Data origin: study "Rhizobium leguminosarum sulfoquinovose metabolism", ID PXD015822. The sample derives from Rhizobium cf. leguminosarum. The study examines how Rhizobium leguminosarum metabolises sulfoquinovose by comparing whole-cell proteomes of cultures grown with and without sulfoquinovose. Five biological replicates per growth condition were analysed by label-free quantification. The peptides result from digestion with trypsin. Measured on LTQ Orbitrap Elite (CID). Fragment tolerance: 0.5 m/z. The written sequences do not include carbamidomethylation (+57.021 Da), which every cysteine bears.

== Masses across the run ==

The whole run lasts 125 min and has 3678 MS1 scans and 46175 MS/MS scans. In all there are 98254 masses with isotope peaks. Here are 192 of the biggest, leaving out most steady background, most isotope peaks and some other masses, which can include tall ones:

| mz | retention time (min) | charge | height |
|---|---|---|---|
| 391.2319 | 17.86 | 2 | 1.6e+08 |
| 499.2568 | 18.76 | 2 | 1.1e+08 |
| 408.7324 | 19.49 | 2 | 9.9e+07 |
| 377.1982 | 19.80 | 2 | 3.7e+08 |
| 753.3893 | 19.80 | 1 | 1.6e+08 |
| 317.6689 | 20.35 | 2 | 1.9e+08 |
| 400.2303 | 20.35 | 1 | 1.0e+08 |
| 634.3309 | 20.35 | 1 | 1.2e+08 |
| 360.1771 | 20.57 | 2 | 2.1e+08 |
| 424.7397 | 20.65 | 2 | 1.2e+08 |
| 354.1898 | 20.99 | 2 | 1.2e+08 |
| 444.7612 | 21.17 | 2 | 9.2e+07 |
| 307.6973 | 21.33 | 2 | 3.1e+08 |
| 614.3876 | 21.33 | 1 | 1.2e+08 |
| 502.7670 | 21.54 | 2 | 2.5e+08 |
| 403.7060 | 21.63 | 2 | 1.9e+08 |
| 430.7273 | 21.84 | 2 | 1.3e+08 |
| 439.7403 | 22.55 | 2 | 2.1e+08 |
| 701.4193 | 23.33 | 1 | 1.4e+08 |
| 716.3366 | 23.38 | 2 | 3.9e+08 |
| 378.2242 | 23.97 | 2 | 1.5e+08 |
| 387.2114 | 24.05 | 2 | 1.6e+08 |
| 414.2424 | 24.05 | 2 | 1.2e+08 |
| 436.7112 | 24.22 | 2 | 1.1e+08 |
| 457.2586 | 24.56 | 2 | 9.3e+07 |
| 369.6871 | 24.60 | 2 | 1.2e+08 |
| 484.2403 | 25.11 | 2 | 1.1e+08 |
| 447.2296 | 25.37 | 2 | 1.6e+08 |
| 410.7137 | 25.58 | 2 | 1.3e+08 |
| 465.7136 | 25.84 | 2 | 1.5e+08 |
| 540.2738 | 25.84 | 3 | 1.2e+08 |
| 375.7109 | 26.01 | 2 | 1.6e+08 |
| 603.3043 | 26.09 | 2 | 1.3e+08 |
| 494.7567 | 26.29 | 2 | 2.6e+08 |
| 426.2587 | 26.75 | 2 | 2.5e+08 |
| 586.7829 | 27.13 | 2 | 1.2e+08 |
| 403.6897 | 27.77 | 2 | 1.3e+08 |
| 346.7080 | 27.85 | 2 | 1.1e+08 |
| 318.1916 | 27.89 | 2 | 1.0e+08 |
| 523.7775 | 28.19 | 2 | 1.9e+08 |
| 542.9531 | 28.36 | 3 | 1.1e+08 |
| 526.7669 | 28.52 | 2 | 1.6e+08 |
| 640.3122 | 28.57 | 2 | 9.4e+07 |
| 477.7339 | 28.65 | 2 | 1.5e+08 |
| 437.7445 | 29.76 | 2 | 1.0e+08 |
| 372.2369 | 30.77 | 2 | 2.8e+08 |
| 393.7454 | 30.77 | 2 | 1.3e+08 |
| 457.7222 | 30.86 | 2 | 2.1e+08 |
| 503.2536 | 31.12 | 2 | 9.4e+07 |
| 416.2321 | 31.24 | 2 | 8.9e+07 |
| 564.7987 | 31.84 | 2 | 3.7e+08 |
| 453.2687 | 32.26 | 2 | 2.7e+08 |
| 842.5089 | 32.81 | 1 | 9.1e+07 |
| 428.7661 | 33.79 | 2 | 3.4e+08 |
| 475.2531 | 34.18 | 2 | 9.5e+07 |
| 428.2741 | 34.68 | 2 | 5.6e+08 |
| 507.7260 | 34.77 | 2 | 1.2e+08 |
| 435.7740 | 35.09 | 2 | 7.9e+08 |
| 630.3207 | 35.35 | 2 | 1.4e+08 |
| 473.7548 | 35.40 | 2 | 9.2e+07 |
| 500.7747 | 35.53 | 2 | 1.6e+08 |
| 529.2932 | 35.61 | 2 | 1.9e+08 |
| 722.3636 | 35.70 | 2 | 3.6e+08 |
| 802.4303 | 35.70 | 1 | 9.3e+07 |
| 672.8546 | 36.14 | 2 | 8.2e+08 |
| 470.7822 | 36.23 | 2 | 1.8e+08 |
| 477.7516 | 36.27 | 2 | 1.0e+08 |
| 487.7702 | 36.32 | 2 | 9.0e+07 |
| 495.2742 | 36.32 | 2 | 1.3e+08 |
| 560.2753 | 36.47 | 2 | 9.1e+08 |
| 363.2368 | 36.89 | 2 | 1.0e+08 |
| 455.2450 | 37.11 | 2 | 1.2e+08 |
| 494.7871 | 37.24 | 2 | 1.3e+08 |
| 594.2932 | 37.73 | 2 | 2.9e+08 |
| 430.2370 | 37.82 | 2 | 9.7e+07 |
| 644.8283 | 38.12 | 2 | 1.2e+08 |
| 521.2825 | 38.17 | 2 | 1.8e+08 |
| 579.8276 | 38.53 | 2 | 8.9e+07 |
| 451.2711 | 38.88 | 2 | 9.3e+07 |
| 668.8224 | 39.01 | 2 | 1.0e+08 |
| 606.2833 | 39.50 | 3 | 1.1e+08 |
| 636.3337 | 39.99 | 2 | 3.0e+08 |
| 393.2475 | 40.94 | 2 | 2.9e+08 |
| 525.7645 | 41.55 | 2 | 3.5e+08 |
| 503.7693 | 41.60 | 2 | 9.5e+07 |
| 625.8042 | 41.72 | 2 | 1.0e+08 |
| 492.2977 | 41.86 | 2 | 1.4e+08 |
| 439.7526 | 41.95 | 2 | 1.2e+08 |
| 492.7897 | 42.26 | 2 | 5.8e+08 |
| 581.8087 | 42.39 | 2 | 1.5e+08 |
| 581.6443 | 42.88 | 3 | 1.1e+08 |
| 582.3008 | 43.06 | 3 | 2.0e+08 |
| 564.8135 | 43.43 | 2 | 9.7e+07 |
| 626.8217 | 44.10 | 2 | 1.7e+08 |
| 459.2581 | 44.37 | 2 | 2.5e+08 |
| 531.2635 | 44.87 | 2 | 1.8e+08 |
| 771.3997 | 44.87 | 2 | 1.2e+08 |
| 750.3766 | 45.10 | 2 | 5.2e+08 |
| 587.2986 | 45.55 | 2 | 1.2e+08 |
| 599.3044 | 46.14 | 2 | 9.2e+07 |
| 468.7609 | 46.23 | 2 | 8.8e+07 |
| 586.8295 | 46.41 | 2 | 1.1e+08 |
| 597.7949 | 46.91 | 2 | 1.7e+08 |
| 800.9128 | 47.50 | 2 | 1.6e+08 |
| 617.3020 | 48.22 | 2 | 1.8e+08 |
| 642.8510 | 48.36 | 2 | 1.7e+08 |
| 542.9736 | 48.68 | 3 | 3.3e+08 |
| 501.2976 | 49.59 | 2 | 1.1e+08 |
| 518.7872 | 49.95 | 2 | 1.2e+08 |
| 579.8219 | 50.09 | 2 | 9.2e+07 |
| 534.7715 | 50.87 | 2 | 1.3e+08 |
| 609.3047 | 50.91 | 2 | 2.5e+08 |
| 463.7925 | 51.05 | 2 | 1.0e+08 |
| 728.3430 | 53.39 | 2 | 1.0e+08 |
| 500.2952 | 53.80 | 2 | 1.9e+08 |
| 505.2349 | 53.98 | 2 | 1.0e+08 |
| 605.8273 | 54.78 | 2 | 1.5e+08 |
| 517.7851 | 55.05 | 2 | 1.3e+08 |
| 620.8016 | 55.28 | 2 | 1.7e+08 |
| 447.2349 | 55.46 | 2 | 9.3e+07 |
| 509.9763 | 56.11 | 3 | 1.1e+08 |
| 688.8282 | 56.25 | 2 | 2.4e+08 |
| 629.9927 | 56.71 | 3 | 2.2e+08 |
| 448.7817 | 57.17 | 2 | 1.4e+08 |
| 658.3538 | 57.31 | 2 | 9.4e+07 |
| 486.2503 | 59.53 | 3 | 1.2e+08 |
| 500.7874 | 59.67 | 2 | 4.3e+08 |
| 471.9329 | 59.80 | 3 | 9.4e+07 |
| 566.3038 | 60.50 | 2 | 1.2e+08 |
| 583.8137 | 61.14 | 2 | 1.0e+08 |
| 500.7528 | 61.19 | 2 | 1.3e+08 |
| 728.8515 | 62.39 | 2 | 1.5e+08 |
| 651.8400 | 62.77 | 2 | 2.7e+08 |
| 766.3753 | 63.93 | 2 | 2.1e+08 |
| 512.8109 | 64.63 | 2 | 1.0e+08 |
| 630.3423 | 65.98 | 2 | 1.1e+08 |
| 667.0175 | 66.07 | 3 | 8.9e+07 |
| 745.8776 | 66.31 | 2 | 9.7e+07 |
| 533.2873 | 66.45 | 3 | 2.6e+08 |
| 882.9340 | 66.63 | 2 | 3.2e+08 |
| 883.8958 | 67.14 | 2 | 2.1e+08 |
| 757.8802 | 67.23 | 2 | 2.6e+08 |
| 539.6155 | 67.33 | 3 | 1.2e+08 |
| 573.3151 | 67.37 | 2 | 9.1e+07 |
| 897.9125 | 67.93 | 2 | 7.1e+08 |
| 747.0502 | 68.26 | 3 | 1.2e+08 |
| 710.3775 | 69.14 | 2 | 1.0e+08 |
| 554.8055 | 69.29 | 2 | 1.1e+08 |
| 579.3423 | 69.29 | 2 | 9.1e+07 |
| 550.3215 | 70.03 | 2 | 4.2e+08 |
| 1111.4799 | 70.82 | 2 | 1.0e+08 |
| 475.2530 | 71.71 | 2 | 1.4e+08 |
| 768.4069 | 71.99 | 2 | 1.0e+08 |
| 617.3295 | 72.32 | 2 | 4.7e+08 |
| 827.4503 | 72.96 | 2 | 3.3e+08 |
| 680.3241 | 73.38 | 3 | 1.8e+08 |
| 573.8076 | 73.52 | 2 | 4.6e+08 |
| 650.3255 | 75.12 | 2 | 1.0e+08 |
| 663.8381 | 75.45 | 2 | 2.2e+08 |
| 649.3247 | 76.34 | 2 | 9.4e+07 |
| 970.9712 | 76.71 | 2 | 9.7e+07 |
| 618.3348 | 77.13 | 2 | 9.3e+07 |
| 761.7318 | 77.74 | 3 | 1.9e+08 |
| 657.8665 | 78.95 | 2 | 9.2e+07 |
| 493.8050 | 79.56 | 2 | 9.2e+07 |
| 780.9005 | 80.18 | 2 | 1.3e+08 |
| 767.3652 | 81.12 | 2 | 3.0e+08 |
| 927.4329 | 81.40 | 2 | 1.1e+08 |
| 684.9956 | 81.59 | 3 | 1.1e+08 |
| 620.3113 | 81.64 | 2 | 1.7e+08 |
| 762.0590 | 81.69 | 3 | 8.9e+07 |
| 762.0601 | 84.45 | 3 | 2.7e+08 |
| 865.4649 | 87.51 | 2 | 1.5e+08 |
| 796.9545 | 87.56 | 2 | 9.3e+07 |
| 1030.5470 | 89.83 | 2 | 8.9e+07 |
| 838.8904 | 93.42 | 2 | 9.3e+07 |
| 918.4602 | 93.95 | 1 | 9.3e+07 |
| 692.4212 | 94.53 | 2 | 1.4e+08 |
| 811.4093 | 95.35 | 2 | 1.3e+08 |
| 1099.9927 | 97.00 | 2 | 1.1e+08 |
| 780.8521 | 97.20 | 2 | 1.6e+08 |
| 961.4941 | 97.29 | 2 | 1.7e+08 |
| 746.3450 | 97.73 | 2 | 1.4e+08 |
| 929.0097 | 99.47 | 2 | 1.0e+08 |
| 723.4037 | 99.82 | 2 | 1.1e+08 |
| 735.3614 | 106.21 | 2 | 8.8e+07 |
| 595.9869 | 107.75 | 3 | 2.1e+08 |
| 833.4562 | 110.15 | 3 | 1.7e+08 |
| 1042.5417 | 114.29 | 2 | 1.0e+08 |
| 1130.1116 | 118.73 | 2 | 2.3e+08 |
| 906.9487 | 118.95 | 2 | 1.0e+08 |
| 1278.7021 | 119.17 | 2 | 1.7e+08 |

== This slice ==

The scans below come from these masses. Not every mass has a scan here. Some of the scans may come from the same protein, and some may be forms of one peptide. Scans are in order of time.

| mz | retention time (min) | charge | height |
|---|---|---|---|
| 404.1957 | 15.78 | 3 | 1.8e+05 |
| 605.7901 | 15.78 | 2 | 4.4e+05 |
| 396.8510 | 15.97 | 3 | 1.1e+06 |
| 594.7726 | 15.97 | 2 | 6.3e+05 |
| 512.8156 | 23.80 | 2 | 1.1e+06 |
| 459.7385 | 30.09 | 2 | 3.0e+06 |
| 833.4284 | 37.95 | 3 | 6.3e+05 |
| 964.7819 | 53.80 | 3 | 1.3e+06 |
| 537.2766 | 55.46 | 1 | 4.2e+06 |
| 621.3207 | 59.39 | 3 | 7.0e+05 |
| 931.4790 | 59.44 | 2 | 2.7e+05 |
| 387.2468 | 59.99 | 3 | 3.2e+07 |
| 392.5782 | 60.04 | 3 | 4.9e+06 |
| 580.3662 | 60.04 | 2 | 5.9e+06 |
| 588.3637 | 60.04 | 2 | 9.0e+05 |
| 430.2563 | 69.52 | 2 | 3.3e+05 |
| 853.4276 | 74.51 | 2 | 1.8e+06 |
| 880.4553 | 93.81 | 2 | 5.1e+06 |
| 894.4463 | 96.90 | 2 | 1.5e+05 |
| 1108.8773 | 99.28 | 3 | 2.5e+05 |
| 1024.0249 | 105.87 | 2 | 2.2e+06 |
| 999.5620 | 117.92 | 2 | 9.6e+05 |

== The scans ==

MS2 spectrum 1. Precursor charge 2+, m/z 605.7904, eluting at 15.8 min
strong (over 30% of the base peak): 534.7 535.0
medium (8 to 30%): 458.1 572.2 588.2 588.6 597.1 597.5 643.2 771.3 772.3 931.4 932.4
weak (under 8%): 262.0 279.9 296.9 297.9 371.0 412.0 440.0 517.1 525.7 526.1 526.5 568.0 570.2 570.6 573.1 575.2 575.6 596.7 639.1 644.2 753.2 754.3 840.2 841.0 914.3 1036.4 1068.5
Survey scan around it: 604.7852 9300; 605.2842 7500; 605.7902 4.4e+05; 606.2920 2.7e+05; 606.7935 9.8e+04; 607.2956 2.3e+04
Hits: {"AAHCQANSPVR": "99%"}
Source protein: tRNA pseudouridine synthase A (truA, A0A7Y2R2Z3, Rhizobium laguerreae)
Fragment annotation:
y9^2+ 534.7
y8 931.4
y7 771.3
y8 isotope 932.4
y5 572.2
y4 458.1
precursor-NH3^2+ 597.5
y6 643.2
y7 isotope 772.3
precursor-H2O^2+ 596.7
y10^2+ 570.2
b3 279.9
b4 440.0
y3 371.0
b7 753.2
b8 840.2
b6 639.1
b10 1036.4
b5 568.0
b3-H2O 262.0
y6 isotope 644.2
y5 isotope 573.1
y9-H2O^2+ 525.7
y8-NH3 914.3
a4 412.0
b8 isotope 841.0

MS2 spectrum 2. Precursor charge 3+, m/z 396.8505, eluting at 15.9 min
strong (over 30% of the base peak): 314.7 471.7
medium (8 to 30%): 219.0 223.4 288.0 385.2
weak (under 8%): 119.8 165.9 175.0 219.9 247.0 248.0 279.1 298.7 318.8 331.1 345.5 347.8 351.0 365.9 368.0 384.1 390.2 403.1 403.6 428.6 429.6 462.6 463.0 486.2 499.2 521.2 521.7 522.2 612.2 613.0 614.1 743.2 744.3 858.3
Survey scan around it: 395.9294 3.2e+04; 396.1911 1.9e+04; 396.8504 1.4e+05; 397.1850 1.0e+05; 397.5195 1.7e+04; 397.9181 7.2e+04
Hits: {"FVHDDEDRR": "99%"}
Source protein: Glucose-1-phosphate adenylyltransferase (glgC, B5ZQ46, Rhizobium leguminosarum)
Fragment annotation:
y7^2+ 471.7
y7^3+ 314.7
a2 219.0
y3^2+ 223.4
y4^2+ 288.0
b2 247.0
y8^2+ 521.2
y6^2+ 403.1
y5^2+ 345.5
y2^2+ 165.9
b6 743.2
y7-H2O^2+ 462.6
b3 384.1
b5 614.1
y2 331.1
b5-H2O^2+ 298.7
b7 858.3
y1 175.0
b4 499.2
b6 isotope 744.3

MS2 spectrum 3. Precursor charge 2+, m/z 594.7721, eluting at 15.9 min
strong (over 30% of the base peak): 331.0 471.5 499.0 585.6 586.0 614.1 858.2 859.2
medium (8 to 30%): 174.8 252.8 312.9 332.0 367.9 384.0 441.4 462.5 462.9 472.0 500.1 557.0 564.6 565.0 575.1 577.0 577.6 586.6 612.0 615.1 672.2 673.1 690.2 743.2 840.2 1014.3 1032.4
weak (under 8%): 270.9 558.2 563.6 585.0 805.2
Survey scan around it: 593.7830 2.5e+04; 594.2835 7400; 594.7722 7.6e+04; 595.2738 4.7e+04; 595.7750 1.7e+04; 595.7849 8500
The same neutral mass as scan 2, in a different charge state and at about the same time. Shared peaks include that scan's b3, b4, b5, b6, b7, y2 and y7^2+.
Hits: {"FVHDDEDRR": "99%"}
Source protein: Glucose-1-phosphate adenylyltransferase (glgC, B5ZQ46, Rhizobium leguminosarum)
Fragment annotation:
b7 858.2
precursor-H2O^2+ 585.6
y2 331.0
b4 499.0
b7 isotope 859.2
y7^2+ 471.5
b5 614.1
y5 690.2
y4 575.1
y4-H2O 557.0
y5-H2O 672.2
b8 1014.3
b3 384.0
b5 isotope 615.1
b4 isotope 500.1
b6 743.2
y5-H2O isotope 673.1
b7-H2O 840.2
y6 805.2

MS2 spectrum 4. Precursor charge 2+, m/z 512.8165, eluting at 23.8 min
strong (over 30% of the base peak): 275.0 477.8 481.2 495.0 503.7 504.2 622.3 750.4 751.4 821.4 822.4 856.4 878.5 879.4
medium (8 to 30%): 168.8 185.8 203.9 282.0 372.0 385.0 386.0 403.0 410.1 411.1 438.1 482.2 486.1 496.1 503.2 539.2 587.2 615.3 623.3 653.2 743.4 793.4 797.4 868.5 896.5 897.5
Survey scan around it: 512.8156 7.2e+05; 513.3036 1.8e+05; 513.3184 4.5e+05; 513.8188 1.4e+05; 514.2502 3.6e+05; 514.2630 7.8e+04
Hits: {"RAPLALQAGK": "99%"}
Source protein: tRNA pseudouridine synthase A (truA, A0A7Y2R2Z3, Rhizobium laguerreae)
Fragment annotation:
precursor-H2O^2+ 504.2
b7 750.4
b8 821.4
b6 622.3
b9 878.5
y3 275.0
b9 isotope 879.4
b8 isotope 822.4
b7 isotope 751.4
y4-NH3 386.0
y2 203.9
a4 410.1
b4 438.1
y4 403.0
b6 isotope 623.3
y8 797.4
y9 868.5
y6 587.2
y4-H2O 385.0
a8 793.4

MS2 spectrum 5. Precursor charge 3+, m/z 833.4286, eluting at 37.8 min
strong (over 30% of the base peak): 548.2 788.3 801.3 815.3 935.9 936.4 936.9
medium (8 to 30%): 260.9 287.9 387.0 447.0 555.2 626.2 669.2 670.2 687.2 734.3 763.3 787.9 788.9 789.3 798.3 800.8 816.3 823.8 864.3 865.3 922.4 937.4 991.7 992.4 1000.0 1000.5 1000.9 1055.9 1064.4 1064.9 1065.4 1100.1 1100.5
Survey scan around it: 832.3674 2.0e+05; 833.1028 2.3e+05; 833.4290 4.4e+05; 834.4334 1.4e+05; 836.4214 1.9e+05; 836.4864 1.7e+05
Hits: no peptide assigned

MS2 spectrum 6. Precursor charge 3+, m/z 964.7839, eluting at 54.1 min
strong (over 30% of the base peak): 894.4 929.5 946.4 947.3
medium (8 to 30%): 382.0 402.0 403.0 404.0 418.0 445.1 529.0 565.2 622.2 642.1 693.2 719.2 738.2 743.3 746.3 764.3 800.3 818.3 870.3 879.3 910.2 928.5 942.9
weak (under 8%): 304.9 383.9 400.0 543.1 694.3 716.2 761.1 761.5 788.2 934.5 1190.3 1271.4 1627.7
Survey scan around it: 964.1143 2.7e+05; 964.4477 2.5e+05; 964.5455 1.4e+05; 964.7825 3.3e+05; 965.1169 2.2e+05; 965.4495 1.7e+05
Hits: unidentified

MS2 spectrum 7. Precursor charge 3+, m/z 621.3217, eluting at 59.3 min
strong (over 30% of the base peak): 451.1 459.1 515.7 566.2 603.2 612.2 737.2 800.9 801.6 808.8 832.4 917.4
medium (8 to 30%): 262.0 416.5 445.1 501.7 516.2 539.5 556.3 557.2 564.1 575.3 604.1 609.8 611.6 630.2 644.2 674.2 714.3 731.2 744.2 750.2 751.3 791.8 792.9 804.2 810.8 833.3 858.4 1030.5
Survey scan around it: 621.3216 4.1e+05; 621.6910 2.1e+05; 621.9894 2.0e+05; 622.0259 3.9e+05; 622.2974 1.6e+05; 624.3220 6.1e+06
Hits: {"RTESGICLITQPMIDK": "99%"}
Source protein: Glucose-1-phosphate adenylyltransferase (glgC, B5ZQ46, Rhizobium leguminosarum)
Fragment annotation:
y5 603.2
y7 832.4
b14^2+ 800.9
b9^2+ 515.7
b10^2+ 566.2
b8^2+ 459.1
b8 917.4
y6 731.2
b10-H2O^2+ 557.2
b6 644.2
y10^2+ 609.8
y5 isotope 604.1
y2 262.0
b14-H2O^2+ 791.8
b7 804.2
y6-NH3 714.3
b9 1030.5
y7 isotope 833.3
b15^2+ 858.4
b13^2+ 744.2
b11^2+ 630.2

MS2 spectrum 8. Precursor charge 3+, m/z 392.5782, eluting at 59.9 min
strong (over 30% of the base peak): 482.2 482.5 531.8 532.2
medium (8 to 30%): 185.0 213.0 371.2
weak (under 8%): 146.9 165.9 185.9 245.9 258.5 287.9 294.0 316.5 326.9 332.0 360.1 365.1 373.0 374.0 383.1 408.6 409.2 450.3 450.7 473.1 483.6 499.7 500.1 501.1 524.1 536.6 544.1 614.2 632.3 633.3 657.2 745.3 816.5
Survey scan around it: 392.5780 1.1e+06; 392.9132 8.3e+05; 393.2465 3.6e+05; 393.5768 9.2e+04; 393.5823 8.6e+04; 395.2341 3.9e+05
Hits: {"IVM(+15.99)AIIKPFK": "99%"}
Source protein: Nitrogen regulatory protein P-II (glnK, A0A154IMA1, Rhizobium leguminosarum)
Fragment annotation:
y8^2+ 482.2
y9^2+ 531.8
a2 185.0
b2 213.0
y7^2+ 408.6

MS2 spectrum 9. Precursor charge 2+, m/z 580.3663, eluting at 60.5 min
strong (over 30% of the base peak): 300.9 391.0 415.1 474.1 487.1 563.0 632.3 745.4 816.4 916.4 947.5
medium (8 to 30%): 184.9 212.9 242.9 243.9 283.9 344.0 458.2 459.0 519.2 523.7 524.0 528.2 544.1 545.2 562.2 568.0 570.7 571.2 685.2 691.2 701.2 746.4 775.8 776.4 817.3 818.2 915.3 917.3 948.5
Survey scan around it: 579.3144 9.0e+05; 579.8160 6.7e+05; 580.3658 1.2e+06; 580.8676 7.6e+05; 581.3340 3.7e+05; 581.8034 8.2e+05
Hits: {"IVMAIIKPFK": "99%"}
Source protein: Nitrogen regulatory protein P-II (glnK, A0A154IMA1, Rhizobium leguminosarum)
Fragment annotation:
y8^2+ 474.1
y8 947.5
y7 816.4
y5 632.3
y6 745.4
b4 415.1
y3 391.0
y7 isotope 817.3
y8 isotope 948.5
y4 519.2
y9^2+ 523.7
precursor-H2O^2+ 571.2
b5 528.2
a2 184.9
y6 isotope 746.4
b3 344.0

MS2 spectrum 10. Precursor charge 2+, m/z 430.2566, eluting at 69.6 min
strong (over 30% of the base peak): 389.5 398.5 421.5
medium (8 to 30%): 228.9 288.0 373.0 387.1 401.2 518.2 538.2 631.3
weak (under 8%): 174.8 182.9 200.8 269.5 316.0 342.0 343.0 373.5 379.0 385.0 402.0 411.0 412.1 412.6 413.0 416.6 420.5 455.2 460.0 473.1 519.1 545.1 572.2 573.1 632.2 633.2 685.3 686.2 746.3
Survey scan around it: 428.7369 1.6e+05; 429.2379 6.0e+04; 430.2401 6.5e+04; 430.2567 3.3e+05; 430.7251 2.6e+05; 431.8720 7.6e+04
Hits: {"IDLMVLR": "99%"}
Source protein: Cellulose synthase (HLI17_06960, A0A7Y2R2N6, Rhizobium laguerreae)
Fragment annotation:
precursor-H2O^2+ 421.5
y5 631.3
y4 518.2
y2 288.0
b2 228.9
y3 387.1
y5 isotope 632.2
b3 342.0
y6 746.3
y1 174.8
a2 200.8
b6 685.3
b4 473.1
y4 isotope 519.1
b5 572.2

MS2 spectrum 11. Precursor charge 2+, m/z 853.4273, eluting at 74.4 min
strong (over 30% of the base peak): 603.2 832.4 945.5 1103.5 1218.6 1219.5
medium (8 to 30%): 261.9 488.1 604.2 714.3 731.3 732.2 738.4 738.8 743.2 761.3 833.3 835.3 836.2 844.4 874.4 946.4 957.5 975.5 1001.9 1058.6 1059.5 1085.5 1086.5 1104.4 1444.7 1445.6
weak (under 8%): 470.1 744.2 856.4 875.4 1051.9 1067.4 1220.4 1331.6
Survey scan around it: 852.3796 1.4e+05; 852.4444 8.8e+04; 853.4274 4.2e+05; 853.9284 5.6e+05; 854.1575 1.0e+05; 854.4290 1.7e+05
Relative to scan 7, this peptide measures about 156.10 Da lighter. The peaks in common include that scan's y5, y6 and y7. Shifted by that mass: that scan's b6 to 488.1 (b5 here), b8 to 761.3 (b7 here), b9 to 874.4 (b8 here).
Hits: {"TESGICLITQPMIDK": "99%"}
Source protein: Glucose-1-phosphate adenylyltransferase (glgC, B5ZQ46, Rhizobium leguminosarum)
Fragment annotation:
y5 603.2
y7 832.4
y10 1218.6
b10 1103.5
y10 isotope 1219.5
y8 945.5
b10 isotope 1104.4
y7 isotope 833.3
y5 isotope 604.2
y6 731.3
y9 1058.6
y8 isotope 946.4
b10-H2O 1085.5
y13^2+ 738.4
b13 1444.7
b7-H2O 743.2
b8 874.4
b7 761.3
b9 975.5
b13 isotope 1445.6
y9 isotope 1059.5
b9-H2O 957.5
y6-NH3 714.3
y6 isotope 732.2
precursor-H2O^2+ 844.4
b5 488.1
b7-H2O isotope 744.2
b8-H2O 856.4
b5-H2O 470.1
b8 isotope 875.4

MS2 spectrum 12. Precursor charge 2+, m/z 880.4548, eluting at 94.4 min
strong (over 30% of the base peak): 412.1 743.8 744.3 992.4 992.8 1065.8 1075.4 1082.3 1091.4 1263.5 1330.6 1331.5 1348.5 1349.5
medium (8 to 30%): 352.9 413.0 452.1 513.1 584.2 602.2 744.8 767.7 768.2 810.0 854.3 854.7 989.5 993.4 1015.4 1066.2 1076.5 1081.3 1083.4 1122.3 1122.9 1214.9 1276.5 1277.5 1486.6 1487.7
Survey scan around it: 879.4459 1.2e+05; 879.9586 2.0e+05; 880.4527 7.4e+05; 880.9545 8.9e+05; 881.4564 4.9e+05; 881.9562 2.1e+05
Hits: {"SWPIWTYAEITPPAK": "90%"}
Source protein: Glucose-1-phosphate adenylyltransferase (glgC, B5ZQ46, Rhizobium leguminosarum)
Fragment annotation:
y4 412.1
b11 1348.5
y13^2+ 743.8
b11 isotope 1349.5
b11-H2O 1330.6
y13 isotope 1487.7
y13 1486.6
y5 513.1
y11 1276.5
y4 isotope 413.0
y9 989.5
b3-H2O 352.9

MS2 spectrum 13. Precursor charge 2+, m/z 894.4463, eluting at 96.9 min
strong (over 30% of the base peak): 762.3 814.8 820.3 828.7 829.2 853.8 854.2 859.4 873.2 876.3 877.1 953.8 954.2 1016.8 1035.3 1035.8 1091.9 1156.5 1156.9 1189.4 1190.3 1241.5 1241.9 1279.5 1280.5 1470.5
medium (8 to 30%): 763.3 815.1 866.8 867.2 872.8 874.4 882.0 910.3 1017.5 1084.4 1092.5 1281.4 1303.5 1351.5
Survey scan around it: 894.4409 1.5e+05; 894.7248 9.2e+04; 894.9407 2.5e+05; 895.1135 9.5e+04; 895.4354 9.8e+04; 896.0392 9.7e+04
Hits: no confident match

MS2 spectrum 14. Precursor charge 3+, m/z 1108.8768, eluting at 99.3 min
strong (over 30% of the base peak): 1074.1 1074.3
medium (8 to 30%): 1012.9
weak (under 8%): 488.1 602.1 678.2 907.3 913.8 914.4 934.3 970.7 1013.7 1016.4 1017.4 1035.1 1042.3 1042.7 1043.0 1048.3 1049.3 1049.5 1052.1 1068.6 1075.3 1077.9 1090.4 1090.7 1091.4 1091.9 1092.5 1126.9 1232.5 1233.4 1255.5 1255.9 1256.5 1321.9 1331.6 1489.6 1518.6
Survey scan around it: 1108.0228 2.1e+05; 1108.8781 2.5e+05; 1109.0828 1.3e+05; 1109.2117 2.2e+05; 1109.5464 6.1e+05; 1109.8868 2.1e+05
Hits: unknown

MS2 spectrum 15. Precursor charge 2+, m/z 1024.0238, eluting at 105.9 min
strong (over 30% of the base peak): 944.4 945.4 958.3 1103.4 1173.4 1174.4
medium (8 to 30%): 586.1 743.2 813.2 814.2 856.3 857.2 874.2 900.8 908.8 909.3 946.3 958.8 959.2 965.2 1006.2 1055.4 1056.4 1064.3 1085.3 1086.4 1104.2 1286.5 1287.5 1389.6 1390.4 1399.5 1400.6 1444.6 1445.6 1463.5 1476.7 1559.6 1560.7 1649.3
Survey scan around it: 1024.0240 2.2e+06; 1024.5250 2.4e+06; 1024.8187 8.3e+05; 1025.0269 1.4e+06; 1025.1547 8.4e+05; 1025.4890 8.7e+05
Against scan 11, this peptide measures about 341.19 Da heavier. Shared peaks include that scan's b8, b10 and b13. Moved by the same mass, divided by the ion's charge: that scan's y5 to 944.4 (y8 here), y7 to 1173.4 (y10 here), y8 to 1286.5 (y11 here), y13^2+ to 908.8 (y16^2+ here).
Hits: {"TESGICLITQPMIDKLDI": "99%"}
Source protein: Glucose-1-phosphate adenylyltransferase (glgC, B5ZQ46, Rhizobium leguminosarum)
Fragment annotation:
y8 944.4
y8 isotope 945.4
y10 1173.4
b10 1103.4
b17^2+ 958.3
b14 or y13 1559.6
b10-NH3 1086.4
b10-H2O 1085.3
y11 1286.5
b8-H2O 856.3
b8 874.2
y16^2+ 908.8
b10 isotope 1104.2
b13 isotope 1445.6
b7-H2O 743.2
b13 1444.6
y5-NH3 586.1
y9-NH3 1055.4
y11 isotope 1287.5
b8-H2O isotope 857.2

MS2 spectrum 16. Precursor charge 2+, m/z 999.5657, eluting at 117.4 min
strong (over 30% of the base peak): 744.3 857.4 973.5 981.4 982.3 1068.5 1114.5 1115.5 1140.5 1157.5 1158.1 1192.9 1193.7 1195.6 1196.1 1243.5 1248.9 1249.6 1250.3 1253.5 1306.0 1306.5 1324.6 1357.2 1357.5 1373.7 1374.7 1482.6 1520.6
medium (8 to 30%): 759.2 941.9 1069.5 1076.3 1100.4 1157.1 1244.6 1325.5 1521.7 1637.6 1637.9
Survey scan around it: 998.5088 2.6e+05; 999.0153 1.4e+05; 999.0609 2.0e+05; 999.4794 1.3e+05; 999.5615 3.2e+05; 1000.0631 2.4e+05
Hits: no confident match

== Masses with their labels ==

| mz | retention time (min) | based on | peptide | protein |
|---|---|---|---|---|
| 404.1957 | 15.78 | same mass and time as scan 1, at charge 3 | AAHCQANSPVR | truA |
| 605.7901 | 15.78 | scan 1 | AAHCQANSPVR | truA |
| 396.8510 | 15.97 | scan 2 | FVHDDEDRR | glgC |
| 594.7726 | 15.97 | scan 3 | FVHDDEDRR | glgC |
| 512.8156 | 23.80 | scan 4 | RAPLALQAGK | truA |
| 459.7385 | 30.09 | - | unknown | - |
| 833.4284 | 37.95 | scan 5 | unknown | - |
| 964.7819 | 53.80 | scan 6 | unknown | - |
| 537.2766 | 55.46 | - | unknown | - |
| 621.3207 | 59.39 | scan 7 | RTESGICLITQPMIDK | glgC |
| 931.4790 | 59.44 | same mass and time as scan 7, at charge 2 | RTESGICLITQPMIDK | glgC |
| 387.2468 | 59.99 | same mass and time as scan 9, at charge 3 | IVMAIIKPFK | glnK |
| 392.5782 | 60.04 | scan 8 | IVM(+15.99)AIIKPFK | glnK |
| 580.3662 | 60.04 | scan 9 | IVMAIIKPFK | glnK |
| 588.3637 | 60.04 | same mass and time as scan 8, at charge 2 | IVM(+15.99)AIIKPFK | glnK |
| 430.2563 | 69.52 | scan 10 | IDLMVLR | Cellulose synthase (A0A7Y2R2N6) |
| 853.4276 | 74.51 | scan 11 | TESGICLITQPMIDK | glgC |
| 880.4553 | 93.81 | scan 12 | SWPIWTYAEITPPAK | glgC |
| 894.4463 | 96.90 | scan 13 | unknown | - |
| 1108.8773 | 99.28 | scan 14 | unknown | - |
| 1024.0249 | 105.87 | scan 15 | TESGICLITQPMIDKLDI | glgC |
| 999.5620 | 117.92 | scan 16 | unknown | - |

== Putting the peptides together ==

- Scans 1 and 4: 2 peptides of tRNA pseudouridine synthase A (truA, A0A7Y2R2Z3, Rhizobium laguerreae). These scans cover residues 121-130 and 161-171 of its 274 residues.
- Scans 2, 3, 7, 11, 12 and 15: 5 peptides of Glucose-1-phosphate adenylyltransferase (glgC, B5ZQ46, Rhizobium leguminosarum). These scans cover residues 296-319 and 402-420 of its 420 residues.